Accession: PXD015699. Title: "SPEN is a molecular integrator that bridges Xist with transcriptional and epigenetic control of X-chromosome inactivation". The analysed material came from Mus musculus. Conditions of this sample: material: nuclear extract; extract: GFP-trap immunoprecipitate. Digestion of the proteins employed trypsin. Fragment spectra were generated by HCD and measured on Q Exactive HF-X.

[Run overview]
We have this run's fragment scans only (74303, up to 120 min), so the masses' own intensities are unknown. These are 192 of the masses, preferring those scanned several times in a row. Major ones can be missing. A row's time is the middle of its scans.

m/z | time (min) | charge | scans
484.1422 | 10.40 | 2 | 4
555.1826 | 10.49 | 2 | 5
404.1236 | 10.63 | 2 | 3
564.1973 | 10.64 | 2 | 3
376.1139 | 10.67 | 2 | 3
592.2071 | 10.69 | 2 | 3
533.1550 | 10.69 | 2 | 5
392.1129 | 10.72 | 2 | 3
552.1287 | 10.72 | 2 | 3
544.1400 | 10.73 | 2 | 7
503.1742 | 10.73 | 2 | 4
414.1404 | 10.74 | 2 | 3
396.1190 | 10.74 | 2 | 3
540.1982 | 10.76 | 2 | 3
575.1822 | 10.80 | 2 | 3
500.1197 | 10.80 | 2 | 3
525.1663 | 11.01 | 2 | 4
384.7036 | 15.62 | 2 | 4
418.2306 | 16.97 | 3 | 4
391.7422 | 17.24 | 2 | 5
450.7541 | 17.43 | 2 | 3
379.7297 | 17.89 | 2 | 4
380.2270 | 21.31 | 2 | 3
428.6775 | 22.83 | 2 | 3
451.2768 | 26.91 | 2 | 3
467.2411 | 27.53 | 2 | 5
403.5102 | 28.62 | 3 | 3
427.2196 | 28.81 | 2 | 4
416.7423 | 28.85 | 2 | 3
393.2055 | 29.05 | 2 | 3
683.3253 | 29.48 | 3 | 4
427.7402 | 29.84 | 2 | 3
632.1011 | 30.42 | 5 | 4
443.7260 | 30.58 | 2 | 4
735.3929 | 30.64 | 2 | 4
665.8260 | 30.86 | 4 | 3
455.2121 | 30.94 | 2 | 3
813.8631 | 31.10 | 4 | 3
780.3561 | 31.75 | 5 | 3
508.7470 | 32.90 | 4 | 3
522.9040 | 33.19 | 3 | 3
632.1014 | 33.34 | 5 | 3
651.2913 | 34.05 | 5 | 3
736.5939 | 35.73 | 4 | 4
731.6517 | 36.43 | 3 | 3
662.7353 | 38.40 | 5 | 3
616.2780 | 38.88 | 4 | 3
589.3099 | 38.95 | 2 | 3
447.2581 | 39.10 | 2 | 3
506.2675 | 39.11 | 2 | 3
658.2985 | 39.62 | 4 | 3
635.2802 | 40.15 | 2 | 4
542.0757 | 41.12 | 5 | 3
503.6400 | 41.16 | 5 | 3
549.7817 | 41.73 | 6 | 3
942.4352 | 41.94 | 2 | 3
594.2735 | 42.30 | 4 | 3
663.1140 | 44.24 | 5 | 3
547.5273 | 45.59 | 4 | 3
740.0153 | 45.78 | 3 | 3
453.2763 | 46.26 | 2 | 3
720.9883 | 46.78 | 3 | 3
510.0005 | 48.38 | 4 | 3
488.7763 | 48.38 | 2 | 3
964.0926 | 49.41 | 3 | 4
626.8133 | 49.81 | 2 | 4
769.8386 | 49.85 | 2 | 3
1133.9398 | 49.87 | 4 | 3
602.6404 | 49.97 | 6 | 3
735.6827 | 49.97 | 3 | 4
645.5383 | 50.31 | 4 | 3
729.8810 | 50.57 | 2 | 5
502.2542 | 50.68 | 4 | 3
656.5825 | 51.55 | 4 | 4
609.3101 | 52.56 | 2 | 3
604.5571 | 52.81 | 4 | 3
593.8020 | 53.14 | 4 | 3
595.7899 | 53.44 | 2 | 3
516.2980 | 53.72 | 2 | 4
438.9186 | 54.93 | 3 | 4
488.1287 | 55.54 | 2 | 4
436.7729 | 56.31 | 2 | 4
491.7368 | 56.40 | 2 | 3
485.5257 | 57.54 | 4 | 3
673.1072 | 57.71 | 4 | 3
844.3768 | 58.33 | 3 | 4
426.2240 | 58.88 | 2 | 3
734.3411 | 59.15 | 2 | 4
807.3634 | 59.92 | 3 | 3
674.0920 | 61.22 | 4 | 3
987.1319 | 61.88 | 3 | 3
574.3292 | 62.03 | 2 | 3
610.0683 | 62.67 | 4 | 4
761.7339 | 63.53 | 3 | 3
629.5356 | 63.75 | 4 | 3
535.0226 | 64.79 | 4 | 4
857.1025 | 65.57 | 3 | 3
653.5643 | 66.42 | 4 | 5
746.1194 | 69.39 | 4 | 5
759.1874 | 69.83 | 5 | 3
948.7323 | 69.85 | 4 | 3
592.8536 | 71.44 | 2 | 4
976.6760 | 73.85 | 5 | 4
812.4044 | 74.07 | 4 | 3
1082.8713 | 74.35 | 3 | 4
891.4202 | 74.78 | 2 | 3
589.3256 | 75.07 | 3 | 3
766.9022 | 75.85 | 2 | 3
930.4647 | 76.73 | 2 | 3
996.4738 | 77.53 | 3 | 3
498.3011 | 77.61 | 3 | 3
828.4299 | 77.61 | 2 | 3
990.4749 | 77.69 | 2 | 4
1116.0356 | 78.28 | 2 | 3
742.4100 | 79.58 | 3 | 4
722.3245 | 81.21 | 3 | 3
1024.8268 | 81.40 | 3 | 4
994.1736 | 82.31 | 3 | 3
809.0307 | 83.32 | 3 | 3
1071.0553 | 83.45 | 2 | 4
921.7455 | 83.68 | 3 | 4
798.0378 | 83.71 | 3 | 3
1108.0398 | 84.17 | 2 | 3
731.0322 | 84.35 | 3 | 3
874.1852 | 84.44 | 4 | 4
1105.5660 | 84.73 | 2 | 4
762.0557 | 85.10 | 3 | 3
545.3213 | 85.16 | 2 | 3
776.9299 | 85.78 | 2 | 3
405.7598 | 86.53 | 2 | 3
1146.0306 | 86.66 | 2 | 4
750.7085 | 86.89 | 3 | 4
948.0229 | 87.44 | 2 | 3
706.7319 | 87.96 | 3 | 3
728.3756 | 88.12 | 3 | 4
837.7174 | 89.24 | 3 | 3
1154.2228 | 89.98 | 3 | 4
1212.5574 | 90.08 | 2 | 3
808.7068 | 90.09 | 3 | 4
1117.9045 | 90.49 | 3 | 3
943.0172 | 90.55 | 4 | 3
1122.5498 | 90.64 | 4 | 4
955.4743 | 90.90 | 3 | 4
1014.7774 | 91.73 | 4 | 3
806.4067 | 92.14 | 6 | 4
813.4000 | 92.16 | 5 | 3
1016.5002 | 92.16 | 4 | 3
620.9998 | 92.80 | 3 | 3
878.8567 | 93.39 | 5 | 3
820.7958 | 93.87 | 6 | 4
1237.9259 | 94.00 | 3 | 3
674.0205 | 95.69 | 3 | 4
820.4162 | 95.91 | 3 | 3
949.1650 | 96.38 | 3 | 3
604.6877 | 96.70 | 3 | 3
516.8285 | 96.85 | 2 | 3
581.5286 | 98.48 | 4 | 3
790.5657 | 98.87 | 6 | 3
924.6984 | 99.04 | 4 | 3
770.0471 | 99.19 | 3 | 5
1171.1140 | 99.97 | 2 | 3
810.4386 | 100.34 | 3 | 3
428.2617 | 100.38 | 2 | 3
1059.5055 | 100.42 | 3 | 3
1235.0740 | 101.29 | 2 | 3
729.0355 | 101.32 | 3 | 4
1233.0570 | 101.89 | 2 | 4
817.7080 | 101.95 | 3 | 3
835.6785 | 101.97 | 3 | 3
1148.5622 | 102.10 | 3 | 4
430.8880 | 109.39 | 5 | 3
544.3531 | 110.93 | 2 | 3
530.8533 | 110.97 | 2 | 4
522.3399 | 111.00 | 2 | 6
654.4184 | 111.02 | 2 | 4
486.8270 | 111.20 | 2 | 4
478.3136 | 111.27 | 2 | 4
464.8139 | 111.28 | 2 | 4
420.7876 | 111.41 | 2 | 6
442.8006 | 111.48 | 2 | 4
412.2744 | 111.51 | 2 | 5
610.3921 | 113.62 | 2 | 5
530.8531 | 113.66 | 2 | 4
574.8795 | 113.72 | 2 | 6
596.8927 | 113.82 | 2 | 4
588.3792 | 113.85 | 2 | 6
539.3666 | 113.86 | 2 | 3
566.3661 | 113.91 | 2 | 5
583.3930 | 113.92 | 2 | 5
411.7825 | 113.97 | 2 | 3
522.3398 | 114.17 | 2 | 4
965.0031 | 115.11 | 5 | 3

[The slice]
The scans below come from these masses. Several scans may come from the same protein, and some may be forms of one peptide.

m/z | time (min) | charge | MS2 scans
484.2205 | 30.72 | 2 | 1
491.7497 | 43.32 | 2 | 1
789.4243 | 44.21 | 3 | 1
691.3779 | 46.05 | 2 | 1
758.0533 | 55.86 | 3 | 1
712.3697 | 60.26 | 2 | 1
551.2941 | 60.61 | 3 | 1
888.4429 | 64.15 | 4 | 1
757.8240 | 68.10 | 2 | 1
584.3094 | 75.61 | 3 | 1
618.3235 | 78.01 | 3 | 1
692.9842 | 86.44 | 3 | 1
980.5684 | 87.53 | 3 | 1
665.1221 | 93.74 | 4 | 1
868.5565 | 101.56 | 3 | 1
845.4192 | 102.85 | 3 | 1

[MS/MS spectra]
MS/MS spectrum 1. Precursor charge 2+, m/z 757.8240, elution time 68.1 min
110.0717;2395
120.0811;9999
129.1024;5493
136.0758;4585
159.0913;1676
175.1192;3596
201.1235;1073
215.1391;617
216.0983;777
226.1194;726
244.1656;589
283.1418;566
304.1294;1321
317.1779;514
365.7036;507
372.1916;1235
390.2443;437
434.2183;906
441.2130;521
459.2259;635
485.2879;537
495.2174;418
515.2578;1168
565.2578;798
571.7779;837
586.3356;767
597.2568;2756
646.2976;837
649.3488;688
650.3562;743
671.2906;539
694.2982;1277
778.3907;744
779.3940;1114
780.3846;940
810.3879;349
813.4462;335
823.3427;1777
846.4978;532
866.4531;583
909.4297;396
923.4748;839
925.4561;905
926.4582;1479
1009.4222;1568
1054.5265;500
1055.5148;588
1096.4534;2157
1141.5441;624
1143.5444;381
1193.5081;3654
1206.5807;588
Fragment assignments: 175.1192 [y1 +R] | 434.2183 [y4 +GMA] | 565.2578 [y5 +M] | 694.2982 [y6 +E] | 823.3427 [y7 +E] | 1009.4222 [y8 +W] | 1096.4534 [y9 +S] | 1193.5081 [y10 +P] | 597.2568 [y10(2+)] | 304.1294 [b3-H2O] | 120.0811 [imm(F)] | 159.0913 [imm(W)]
Best candidate: SSFPSWEEMGMAR
Est. probability: 0.99
Source protein: CST complex subunit CTC1 (Ctc1, Q5SUQ9)

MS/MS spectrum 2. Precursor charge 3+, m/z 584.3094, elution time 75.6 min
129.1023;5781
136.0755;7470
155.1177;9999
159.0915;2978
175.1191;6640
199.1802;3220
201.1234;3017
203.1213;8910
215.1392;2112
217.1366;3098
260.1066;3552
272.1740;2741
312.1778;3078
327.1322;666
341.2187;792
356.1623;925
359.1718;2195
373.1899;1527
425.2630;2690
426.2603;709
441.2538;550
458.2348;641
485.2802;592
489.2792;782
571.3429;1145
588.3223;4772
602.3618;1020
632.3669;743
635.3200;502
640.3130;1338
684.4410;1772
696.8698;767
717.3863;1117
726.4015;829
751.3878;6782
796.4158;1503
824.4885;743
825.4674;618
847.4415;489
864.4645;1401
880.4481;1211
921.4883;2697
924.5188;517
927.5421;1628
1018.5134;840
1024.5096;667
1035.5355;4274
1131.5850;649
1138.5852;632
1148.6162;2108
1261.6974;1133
Fragment assignments: 175.1191 [y1 +R] | 312.1778 [y2 +H] | 425.2630 [y3 +I] | 588.3223 [y4 +Y] | 751.3878 [y5 +Y] | 864.4645 [y6 +L] | 921.4883 [y7 +G] | 1035.5355 [y8 +N] | 1148.6162 [y9 +L] | 1261.6974 [y10 +L] | 696.8698 [y11(2+) +M] | 359.1718 [b3 +VMQ] | 847.4415 [y6-NH3] | 1018.5134 [y8-NH3] | 1131.5850 [y9-NH3] | 203.1213 [a2] | 260.1066 [internal MQ] | 327.1322 [internal YY] | 341.2187 [internal LLN] | 373.1899 [internal QML] | 136.0755 [imm(Y)]
Best candidate: VMQMLLNGLYYIHR
Est. probability: 0.99
Source protein: Cyclin-dependent kinase 9 (Cdk9, Q99J95)

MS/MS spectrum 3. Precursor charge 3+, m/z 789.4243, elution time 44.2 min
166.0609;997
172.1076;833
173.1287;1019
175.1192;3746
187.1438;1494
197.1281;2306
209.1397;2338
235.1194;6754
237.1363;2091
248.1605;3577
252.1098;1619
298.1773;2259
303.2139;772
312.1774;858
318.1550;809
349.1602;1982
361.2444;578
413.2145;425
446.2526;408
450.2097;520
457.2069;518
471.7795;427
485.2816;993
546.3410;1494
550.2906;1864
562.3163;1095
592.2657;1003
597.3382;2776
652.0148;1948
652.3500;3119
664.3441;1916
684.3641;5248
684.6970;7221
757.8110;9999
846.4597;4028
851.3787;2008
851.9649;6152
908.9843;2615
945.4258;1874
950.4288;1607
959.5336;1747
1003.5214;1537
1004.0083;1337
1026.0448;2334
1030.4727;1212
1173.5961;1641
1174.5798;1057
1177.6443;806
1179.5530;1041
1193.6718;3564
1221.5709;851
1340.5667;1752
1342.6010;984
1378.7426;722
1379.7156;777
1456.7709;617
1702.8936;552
Fragment assignments: 248.1605 [y2 +TK] | 361.2444 [y3 +I] | 562.3163 [y5 +SN] | 846.4597 [y8 +NGI] | 959.5336 [y9 +L] | 1193.6718 [y11 +PH] | 597.3382 [y11(2+)] | 1378.7426 [y13 +GQ] | 1702.8936 [y16 +PVQ] | 851.9649 [y16(2+)] | 908.9843 [y17(2+) +N] | 1026.0448 [y19(2+) +PH] | 684.3641 [y19(3+)] | 550.2906 [b5] | 664.3441 [b6 +N] | 1173.5961 [b11] | 1003.5214 [b19(2+)] | 652.3500 [y12-H2O(2+)] | 197.1281 [b2-H2O] | 298.1773 [b3-H2O] | 187.1438 [a2] | 349.1602 [internal PHN] | 413.2145 [internal VQGQ] | 450.2097 [internal TPHN] | 684.6970 [y19(3+) M+1]
Best candidate: ITTPHNPVQGQPHLNGISNITK
Est. probability: 0.90
Source protein: Poly(A) polymerase gamma (Papolg, Q6PCL9)

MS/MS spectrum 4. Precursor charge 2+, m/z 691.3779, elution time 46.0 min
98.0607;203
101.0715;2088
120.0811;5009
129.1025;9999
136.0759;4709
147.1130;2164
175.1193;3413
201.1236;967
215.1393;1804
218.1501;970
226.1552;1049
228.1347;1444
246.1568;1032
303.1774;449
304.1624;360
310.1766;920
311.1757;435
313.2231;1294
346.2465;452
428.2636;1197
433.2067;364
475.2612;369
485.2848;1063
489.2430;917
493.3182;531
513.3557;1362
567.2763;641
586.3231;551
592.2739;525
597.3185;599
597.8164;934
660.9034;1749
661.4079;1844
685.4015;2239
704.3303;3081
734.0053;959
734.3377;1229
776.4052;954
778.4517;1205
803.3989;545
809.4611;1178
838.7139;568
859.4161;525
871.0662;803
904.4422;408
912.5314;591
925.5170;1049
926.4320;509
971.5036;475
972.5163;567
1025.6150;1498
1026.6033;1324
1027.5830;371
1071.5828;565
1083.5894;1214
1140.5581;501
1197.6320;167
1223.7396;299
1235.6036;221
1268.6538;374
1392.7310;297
Fragment assignments: 147.1130 [y1 +K] | 218.1501 [y2 +A] | 346.2465 [y3 +K] | 493.3182 [y4 +F] | 778.4517 [y7 +GEV] | 925.5170 [y8 +F] | 1083.5894 [y10 +GT] | 1268.6538 [y12 +GQ] | 129.1025 [y1-H2O] | 201.1236 [y2-NH3] | 597.3185 [y11-H2O(2+)] | 597.8164 [y11-NH3(2+)] | 433.2067 [internal FGEV] | 101.0715 [imm(Q)] | 120.0811 [imm(F)]
Best candidate: IGQGTFGEVFKAK
Est. probability: 0.99
Source protein: Cyclin-dependent kinase 9 (Cdk9, Q99J95)

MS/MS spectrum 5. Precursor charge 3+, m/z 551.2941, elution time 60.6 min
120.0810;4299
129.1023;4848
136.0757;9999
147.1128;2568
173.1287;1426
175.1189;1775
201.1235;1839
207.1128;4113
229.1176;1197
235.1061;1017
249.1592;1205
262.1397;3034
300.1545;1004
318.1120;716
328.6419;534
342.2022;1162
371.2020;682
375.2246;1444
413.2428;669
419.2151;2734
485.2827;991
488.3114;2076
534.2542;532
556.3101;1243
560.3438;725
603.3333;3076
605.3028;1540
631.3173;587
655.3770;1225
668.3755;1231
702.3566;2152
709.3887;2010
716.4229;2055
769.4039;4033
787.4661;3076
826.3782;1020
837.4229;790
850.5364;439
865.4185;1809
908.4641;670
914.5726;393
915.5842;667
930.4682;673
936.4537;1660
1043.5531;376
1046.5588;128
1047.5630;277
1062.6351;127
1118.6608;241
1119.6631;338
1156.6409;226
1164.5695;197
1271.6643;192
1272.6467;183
Fragment assignments: 147.1128 [y1 +K] | 262.1397 [y2 +D] | 375.2246 [y3 +I] | 488.3114 [y4 +L] | 603.3333 [y5 +D] | 716.4229 [y6 +L] | 787.4661 [y7 +A] | 1047.5630 [y9 +PY] | 709.3887 [y12(2+) +VRD] | 235.1061 [b2 +AY] | 605.3028 [b5 +VRD] | 702.3566 [b6 +P] | 865.4185 [b7 +Y] | 936.4537 [b8 +A] | 1164.5695 [b10 +LD] | 129.1023 [y1-H2O] | 207.1128 [a2] | 837.4229 [a7] | 908.4641 [a8] | 201.1235 [internal LD-CO] | 229.1176 [internal LD] | 300.1545 [internal ALD] | 342.2022 [internal LDL] | 371.2020 [internal VRD] | 413.2428 [internal ALDL] | 136.0757 [imm(Y)]
Best candidate: AYVRDPYALDLIDK
Est. probability: 0.99
Source protein: Cyclin-dependent kinase 9 (Cdk9, Q99J95)

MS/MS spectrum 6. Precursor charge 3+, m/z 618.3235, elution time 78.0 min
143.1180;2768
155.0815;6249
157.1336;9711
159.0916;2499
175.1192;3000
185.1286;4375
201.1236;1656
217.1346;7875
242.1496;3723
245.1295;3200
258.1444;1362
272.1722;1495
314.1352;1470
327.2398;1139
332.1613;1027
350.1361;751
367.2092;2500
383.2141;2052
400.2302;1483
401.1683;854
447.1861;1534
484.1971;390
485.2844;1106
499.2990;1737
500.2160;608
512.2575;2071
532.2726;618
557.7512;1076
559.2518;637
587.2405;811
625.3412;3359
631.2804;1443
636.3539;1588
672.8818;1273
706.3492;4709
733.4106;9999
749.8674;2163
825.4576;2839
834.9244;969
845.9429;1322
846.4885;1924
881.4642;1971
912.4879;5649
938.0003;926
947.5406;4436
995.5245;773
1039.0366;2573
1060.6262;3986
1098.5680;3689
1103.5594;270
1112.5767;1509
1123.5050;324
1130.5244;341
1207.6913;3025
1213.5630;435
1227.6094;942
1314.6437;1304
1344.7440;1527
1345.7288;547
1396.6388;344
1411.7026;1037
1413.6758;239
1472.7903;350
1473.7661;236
Fragment assignments: 175.1192 [y1 +R] | 383.2141 [y3 +HA] | 512.2575 [y4 +E] | 625.3412 [y5 +L] | 825.4576 [y7 +SI] | 912.4879 [y8 +S] | 1098.5680 [y9 +W] | 1227.6094 [y10 +E] | 1314.6437 [y11 +S] | 1411.7026 [y12 +P] | 706.3492 [y12(2+)] | 749.8674 [y13(2+) +S] | 834.9244 [y15(2+) +GL] | 185.1286 [b2 +AL] | 242.1496 [b3 +G] | 157.1336 [a2] | 258.1444 [internal GLS] | 314.1352 [internal PSE] | 401.1683 [internal SPSE] | 500.2160 [internal PSEW] | 159.0916 [imm(W)]
Best candidate: ALGLSPSEWSSILEHAR
Est. probability: 0.99
Source protein: CST complex subunit CTC1 (Ctc1, Q5SUQ9)

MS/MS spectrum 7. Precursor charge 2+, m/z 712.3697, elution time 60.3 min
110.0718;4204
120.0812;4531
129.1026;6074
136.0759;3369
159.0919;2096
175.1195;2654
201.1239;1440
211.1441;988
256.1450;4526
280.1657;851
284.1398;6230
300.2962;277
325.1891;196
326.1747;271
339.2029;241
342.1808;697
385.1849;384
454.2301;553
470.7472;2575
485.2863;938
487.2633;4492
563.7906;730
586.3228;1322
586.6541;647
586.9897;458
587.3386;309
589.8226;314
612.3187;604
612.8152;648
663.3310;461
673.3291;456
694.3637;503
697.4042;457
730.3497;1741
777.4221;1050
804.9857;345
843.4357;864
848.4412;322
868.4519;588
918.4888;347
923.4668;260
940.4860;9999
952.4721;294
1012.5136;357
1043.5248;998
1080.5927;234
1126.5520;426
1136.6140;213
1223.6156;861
Fragment assignments: 175.1195 [y1 +R] | 487.2633 [y4 +PQS] | 673.3291 [y6 +AD] | 730.3497 [y7 +G] | 843.4357 [y8 +L] | 940.4860 [y9 +P] | 470.7472 [y9(2+)] | 563.7906 [y10(2+) +W] | 1223.6156 [y11 +P] | 612.3187 [y11(2+)] | 201.1239 [b2 +VT] | 923.4668 [y9-NH3] | 280.1657 [b3-H2O] | 211.1441 [internal PL] | 256.1450 [internal PW-CO] | 284.1398 [internal PW] | 339.2029 [internal PLGA] | 385.1849 [internal TPW] | 454.2301 [internal PLGAD] | 159.0919 [imm(W)] | 612.8152 [y11(2+) M+1]
Best candidate: VTPWPLGADPQSR
Est. probability: 0.99
Source protein: Oxysterols receptor LXR-beta (Nr1h2, Q60644)

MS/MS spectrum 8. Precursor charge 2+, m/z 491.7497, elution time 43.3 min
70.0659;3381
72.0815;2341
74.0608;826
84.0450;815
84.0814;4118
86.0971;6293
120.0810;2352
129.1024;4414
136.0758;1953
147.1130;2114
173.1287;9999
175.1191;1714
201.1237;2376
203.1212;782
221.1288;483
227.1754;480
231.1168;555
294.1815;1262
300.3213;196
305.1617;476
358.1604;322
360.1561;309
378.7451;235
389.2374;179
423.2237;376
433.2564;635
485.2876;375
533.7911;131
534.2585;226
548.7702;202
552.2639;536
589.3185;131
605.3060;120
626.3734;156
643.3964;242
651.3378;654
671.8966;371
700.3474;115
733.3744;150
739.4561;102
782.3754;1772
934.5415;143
Fragment assignments: 147.1130 [y1 +K] | 294.1815 [y2 +F] | 423.2237 [y3 +E] | 552.2639 [y4 +E] | 651.3378 [y5 +V] | 782.3754 [y6 +M] | 201.1237 [b2 +TV] | 129.1024 [y1-H2O] | 534.2585 [y4-H2O] | 74.0608 [a1] | 173.1287 [a2] | 203.1212 [internal VM-CO] | 231.1168 [internal VM] | 358.1604 [internal VEE] | 360.1561 [internal MVE] | 72.0815 [imm(V)] | 84.0450 [imm(E-H2O)] | 84.0814 [imm(K-NH3)] | 120.0810 [imm(F)]
Best candidate: TVMVEEFK
Est. probability: 0.99
Source protein: Poly(A) polymerase gamma (Papolg, Q6PCL9)

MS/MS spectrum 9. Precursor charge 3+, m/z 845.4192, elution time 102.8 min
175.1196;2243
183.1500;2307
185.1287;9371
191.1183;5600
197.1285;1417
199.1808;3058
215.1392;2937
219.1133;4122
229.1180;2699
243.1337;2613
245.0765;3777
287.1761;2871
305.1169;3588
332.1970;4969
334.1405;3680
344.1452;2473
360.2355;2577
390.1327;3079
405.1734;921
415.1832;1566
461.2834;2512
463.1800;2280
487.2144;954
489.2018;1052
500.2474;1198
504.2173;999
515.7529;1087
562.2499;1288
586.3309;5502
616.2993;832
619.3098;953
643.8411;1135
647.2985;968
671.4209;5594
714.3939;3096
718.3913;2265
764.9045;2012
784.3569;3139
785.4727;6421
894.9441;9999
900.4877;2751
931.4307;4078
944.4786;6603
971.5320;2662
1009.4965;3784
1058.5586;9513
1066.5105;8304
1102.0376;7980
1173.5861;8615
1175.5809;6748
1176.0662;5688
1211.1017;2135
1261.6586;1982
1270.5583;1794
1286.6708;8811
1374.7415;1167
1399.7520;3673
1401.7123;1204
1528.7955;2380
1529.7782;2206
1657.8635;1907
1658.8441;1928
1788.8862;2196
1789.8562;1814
Fragment assignments: 360.2355 [y3 +GRK] | 461.2834 [y4 +T] | 671.4209 [y6 +PL] | 785.4727 [y7 +N] | 900.4877 [y8 +D] | 971.5320 [y9 +A] | 1058.5586 [y10 +S] | 1173.5861 [y11 +D] | 1286.6708 [y12 +L] | 643.8411 [y12(2+)] | 1399.7520 [y13 +I] | 1528.7955 [y14 +E] | 764.9045 [y14(2+)] | 1657.8635 [y15 +E] | 1788.8862 [y16 +M] | 894.9441 [y16(2+)] | 944.4786 [y17(2+) +V] | 1066.5105 [y19(2+) +DE] | 1102.0376 [y20(2+) +A] | 1175.5809 [y21(2+) +F] | 1211.1017 [y22(2+) +A] | 185.1287 [b2 +LA] | 332.1970 [b3 +F] | 647.2985 [b6 +ADE] | 500.2474 [b5-H2O] | 619.3098 [a6] | 191.1183 [internal AF-CO] | 197.1285 [internal LT-H2O] | 215.1392 [internal LT] | 219.1133 [internal AF] | 229.1180 [internal EV] | 243.1337 [internal EI] | 245.0765 [internal DE] | 334.1405 [internal FAD] | 344.1452 [internal DEV] | 390.1327 [internal MEE] | 415.1832 [internal ADEV] | 463.1800 [internal FADE] | 489.2018 [internal EVME]
Best candidate: LAFADEVMEEILDSADNPLTGRK
Est. probability: 0.99
Source protein: DNA-directed RNA polymerase, mitochondrial (Polrmt, Q8BKF1)

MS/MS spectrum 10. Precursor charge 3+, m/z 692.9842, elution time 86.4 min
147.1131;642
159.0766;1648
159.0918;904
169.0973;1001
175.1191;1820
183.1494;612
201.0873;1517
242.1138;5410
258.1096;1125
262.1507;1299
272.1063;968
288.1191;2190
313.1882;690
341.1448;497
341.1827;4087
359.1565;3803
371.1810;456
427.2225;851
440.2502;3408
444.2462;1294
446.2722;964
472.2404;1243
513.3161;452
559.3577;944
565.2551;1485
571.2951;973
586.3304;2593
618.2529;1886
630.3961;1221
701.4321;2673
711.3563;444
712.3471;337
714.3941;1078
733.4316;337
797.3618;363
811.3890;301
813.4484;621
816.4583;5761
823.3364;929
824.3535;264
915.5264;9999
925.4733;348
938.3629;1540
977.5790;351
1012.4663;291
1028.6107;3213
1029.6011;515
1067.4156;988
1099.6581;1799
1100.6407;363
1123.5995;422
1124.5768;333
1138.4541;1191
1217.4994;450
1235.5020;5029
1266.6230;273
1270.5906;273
Fragment assignments: 175.1191 [y1 +R] | 262.1507 [y2 +S] | 565.2551 [y5 +SSE] | 823.3364 [y7 +EE] | 938.3629 [y8 +D] | 1067.4156 [y9 +E] | 1138.4541 [y10 +A] | 1235.5020 [y11 +P] | 618.2529 [y11(2+)] | 242.1138 [b2 +(+42.01)-AQ] | 341.1827 [b3 +V] | 440.2502 [b4 +V] | 571.2951 [b5 +M] | 1217.4994 [y11-H2O] | 711.3563 [b7-H2O] | 313.1882 [a3]
Best candidate: (+42.01)-AQVVMSALPAEDEESSESR
Est. probability: 0.99
Source protein: General transcription factor II-I (Gtf2i, Q9ESZ8)
Another precursor seems to contribute: TGEAIVDAALSALR, 2+, precursor 693.88. Ions: 159.0766 [b2] | 288.1191 [b3] | 359.1565 [b4] | 446.2722 [y4] | 472.2404 [b5] | 559.3577 [y5] | 630.3961 [y6] | 701.4321 [y7] | 816.4583 [y8] | 915.5264 [y9] | 1028.6107 [y10]

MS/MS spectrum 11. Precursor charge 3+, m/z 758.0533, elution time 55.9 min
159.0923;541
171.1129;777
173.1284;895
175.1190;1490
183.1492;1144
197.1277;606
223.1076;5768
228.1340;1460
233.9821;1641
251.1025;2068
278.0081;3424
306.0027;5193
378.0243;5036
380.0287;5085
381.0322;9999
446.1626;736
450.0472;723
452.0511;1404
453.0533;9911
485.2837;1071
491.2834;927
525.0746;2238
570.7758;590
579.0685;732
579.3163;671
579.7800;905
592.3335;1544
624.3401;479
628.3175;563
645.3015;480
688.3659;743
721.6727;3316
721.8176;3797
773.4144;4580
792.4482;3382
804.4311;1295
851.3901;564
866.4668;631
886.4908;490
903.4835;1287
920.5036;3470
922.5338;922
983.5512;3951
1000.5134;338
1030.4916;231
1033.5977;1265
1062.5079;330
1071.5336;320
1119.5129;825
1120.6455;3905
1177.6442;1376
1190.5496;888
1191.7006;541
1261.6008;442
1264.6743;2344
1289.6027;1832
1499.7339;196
Fragment assignments: 175.1190 [y1 +R] | 773.4144 [y7] | 886.4908 [y8 +I] | 983.5512 [y9 +P] | 628.3175 [b5] | 1071.5336 [b10] | 579.7800 [b11(2+) +S] | 1289.6027 [b12 +M] | 645.3015 [b12(2+)] | 1499.7339 [b14 +PI] | 223.1076 [y4-NH3(2+)] | 570.7758 [b11-H2O(2+)] | 1261.6008 [a12]
Best candidate: RKPMDSIGGESMPIPTIDTAR
Est. probability: 0.90
Source protein: Poly(A) polymerase gamma (Papolg, Q6PCL9)

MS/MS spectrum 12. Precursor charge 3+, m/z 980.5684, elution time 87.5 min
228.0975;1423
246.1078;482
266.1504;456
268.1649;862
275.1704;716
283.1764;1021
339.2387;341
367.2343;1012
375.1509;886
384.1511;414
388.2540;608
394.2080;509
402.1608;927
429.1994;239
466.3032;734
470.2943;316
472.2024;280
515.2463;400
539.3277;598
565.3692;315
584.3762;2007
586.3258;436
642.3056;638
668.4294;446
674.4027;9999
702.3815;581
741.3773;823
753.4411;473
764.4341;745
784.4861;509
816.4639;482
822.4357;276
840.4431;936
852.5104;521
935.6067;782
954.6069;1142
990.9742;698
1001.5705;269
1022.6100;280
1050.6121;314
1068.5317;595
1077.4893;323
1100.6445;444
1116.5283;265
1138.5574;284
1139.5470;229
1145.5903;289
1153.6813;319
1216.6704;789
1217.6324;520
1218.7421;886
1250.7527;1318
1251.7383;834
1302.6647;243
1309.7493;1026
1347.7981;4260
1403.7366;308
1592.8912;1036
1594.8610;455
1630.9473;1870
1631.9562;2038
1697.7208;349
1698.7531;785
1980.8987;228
Fragment assignments: 275.1704 [y3 +GAK] | 388.2540 [y4 +I] | 584.3762 [y6 +PV] | 784.4861 [y8 +SI] | 954.6069 [y10 +GL] | 1153.6813 [y12 +AQ] | 1250.7527 [y13 +P] | 1347.7981 [y14 +P] | 674.4027 [y14(2+)] | 1630.9473 [y17 +PSV] | 1050.6121 [y21(2+)] | 246.1078 [b3 +SSA] | 375.1509 [b4 +E] | 472.2024 [b5 +P] | 642.3056 [b7 +VA] | 741.3773 [b8 +V] | 840.4431 [b9 +V] | 1309.7493 [b13] | 1592.8912 [b16 +PSV] | 470.2943 [y5-NH3] | 228.0975 [b3-H2O] | 822.4357 [b9-H2O] | 266.1504 [internal PPA] | 268.1649 [internal PVA] | 339.2387 [internal KLP] | 367.2343 [internal PVAV] | 394.2080 [internal PPAQ] | 466.3032 [internal PVAVV] | 565.3692 [internal PVAVVV] | 1631.9562 [y17 M+1]
Best candidate: SSAEPVAVVVEKLPSVPPAQGLSIPVIGAK
Est. probability: 0.99
Source protein: Poly(A) polymerase gamma (Papolg, Q6PCL9)

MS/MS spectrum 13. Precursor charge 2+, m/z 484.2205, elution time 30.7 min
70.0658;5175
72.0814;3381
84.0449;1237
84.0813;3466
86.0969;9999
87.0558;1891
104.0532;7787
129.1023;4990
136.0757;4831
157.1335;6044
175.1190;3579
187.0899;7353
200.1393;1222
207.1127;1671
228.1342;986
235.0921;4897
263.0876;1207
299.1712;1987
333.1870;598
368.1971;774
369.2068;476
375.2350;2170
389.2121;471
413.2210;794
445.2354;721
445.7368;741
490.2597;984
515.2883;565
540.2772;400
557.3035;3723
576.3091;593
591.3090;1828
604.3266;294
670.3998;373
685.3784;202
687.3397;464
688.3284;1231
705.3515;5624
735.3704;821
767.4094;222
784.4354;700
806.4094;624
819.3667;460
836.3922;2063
Fragment assignments: 175.1190 [y1 +R] | 375.2350 [y3 +LS] | 490.2597 [y4 +D] | 591.3090 [y5 +T] | 705.3515 [y6 +N] | 836.3922 [y7 +M] | 263.0876 [b2 +MM] | 687.3397 [y6-H2O] | 688.3284 [y6-NH3] | 819.3667 [y7-NH3] | 235.0921 [a2] | 86.0969 [imm(L/I)] | 87.0558 [imm(N)] | 104.0532 [imm(M)]
Best candidate: MMNTDLSR
Est. probability: 0.99
Source protein: Large ribosomal subunit protein uL4 (Rpl4, Q9D8E6)
Another precursor seems to contribute: ALNLPANQK, 2+, precursor 484.78. Ions: 299.1712 [b3] | 389.2121 [y3] | 557.3035 [y5] | 784.4354 [y7]

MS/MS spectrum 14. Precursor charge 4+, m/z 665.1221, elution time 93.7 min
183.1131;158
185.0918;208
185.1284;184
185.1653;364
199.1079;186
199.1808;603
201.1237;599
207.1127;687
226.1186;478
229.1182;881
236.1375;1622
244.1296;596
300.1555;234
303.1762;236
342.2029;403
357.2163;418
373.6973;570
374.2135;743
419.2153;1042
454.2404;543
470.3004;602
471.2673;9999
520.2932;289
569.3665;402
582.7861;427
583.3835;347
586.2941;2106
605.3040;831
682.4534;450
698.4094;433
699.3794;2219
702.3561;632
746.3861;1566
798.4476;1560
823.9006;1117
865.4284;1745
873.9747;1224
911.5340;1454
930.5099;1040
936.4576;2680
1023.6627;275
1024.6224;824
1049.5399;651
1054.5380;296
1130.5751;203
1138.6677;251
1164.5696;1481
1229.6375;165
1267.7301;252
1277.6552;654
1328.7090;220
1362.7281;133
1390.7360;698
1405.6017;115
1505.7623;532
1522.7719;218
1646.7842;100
Compared with scan 5, this peptide measures about 1005.60 Da heavier. Recurring here: that scan's b5, b6, b7, b8 and b10. Shifted by that mass: that scan's y2 to 1267.7301 (y11 here).
Fragment assignments: 303.1762 [y2 +QR] | 374.2135 [y3 +A] | 471.2673 [y4 +P] | 236.1375 [y4(2+)] | 586.2941 [y5 +D] | 699.3794 [y6 +L] | 798.4476 [y7 +V] | 911.5340 [y8 +L] | 1024.6224 [y9 +L] | 1267.7301 [y11 +DK] | 605.3040 [b5] | 702.3561 [b6 +P] | 865.4284 [b7 +Y] | 936.4576 [b8 +A] | 1049.5399 [b9 +L] | 1164.5696 [b10 +D] | 582.7861 [b10(2+)] | 1277.6552 [b11 +L] | 1390.7360 [b12 +I] | 1505.7623 [b13 +D] | 873.9747 [b15(2+) +KL] | 930.5099 [b16(2+) +L] | 454.2404 [y4-NH3] | 207.1127 [a2] | 185.1284 [internal AL] | 201.1237 [internal LD-CO] | 229.1182 [internal LD] | 244.1296 [internal DK] | 300.1555 [internal ALD] | 342.2029 [internal LDL] | 470.3004 [internal LIDK]
Best candidate: AYVRDPYALDLIDKLLVLDPAQR
Est. probability: 0.99
Source protein: Cyclin-dependent kinase 9 (Cdk9, Q99J95)

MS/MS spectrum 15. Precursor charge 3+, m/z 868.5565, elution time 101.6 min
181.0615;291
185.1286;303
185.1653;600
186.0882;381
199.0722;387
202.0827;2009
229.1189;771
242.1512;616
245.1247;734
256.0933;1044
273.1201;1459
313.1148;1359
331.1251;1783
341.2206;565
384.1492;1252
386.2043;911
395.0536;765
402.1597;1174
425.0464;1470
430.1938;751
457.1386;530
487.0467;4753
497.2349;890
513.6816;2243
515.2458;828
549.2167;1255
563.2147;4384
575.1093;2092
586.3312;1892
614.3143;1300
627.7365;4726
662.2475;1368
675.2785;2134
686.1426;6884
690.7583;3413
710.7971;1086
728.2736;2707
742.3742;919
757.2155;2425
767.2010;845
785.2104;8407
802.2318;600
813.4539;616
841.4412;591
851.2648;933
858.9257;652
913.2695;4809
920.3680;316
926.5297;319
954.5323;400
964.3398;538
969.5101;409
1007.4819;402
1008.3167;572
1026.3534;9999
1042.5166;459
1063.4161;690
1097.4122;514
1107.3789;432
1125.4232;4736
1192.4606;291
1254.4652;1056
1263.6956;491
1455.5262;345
Fragment assignments: no assignments
Best candidate: unassigned

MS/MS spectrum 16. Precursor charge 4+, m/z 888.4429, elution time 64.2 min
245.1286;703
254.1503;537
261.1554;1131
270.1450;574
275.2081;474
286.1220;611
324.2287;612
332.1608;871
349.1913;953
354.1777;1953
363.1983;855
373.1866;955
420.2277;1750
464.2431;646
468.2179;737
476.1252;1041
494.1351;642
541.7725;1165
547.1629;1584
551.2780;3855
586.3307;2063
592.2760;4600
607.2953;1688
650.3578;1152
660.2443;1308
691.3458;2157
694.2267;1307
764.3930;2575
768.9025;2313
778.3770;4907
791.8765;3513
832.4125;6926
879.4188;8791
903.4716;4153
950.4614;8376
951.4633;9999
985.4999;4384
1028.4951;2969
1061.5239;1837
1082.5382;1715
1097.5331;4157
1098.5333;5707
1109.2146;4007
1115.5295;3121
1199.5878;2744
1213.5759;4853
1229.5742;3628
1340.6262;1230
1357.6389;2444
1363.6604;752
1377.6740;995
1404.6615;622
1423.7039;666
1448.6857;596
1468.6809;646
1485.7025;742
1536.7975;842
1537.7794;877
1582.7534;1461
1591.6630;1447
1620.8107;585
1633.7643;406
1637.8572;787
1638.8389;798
Fragment assignments: 363.1983 [y3 +STR] | 464.2431 [y4 +T] | 551.2780 [y5 +S] | 650.3578 [y6 +V] | 764.3930 [y7 +N] | 1028.4951 [y9 +TY] | 1115.5295 [y10 +S] | 1229.5742 [y11 +N] | 1357.6389 [y12 +Q] | 1485.7025 [y13 +Q] | 1582.7534 [y14 +P] | 791.8765 [y14(2+)] | 1620.8107 [y28(2+)] | 1082.5382 [b9] | 541.7725 [b9(2+)] | 1213.5759 [b10 +M] | 607.2953 [b10(2+)] | 1423.7039 [b12 +PI] | 1536.7975 [b13 +I] | 768.9025 [b13(2+)] | 1637.8572 [b14 +T] | 903.4716 [b16(2+) +PA] | 1097.5331 [y10-H2O] | 1340.6262 [y12-NH3] | 1468.6809 [y13-NH3] | 270.1450 [internal TPA] | 324.2287 [internal PII] | 332.1608 [internal PAY] | 354.1777 [internal PQQ] | 468.2179 [internal PQQN]
Best candidate: VNPSDRYHLMPIITPAYPQQNSTYNVSTSTR
Est. probability: 0.99
Source protein: Poly(A) polymerase gamma (Papolg, Q6PCL9)

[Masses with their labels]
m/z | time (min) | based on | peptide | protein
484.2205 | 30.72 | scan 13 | MMNTDLSR | Rpl4
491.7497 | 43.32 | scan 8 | TVMVEEFK | Papolg
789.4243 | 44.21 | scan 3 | ITTPHNPVQGQPHLNGISNITK | Papolg
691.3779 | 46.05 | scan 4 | IGQGTFGEVFKAK | Cdk9
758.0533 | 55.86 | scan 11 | RKPMDSIGGESMPIPTIDTAR | Papolg
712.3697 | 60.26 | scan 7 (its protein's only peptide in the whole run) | VTPWPLGADPQSR | Nr1h2 (rests on one peptide)
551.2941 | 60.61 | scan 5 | AYVRDPYALDLIDK | Cdk9
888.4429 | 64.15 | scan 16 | VNPSDRYHLMPIITPAYPQQNSTYNVSTSTR | Papolg
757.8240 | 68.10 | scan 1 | SSFPSWEEMGMAR | Ctc1
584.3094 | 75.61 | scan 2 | VMQMLLNGLYYIHR | Cdk9
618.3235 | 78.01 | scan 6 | ALGLSPSEWSSILEHAR | Ctc1
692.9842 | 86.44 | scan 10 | (+42.01)-AQVVMSALPAEDEESSESR | Gtf2i
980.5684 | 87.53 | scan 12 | SSAEPVAVVVEKLPSVPPAQGLSIPVIGAK | Papolg
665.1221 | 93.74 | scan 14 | AYVRDPYALDLIDKLLVLDPAQR | Cdk9
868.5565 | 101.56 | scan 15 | unknown | -
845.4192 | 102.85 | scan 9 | LAFADEVMEEILDSADNPLTGRK | Polrmt

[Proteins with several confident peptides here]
- Scans 1 and 6: 2 peptides of CST complex subunit CTC1 (Ctc1, Q5SUQ9). These scans cover residues 665-677 and 1091-1107 of its 1212 residues.
- Scans 2, 4, 5 and 14: 4 peptides of Cyclin-dependent kinase 9 (Cdk9, Q99J95). These scans cover residues 25-37, 129-142 and 281-303 of its 372 residues.
- Scans 3, 8, 11, 12 and 16: 5 peptides of Poly(A) polymerase gamma (Papolg, Q6PCL9). These scans cover residues 303-341, 564-593, 621-642 and 685-705 of its 739 residues.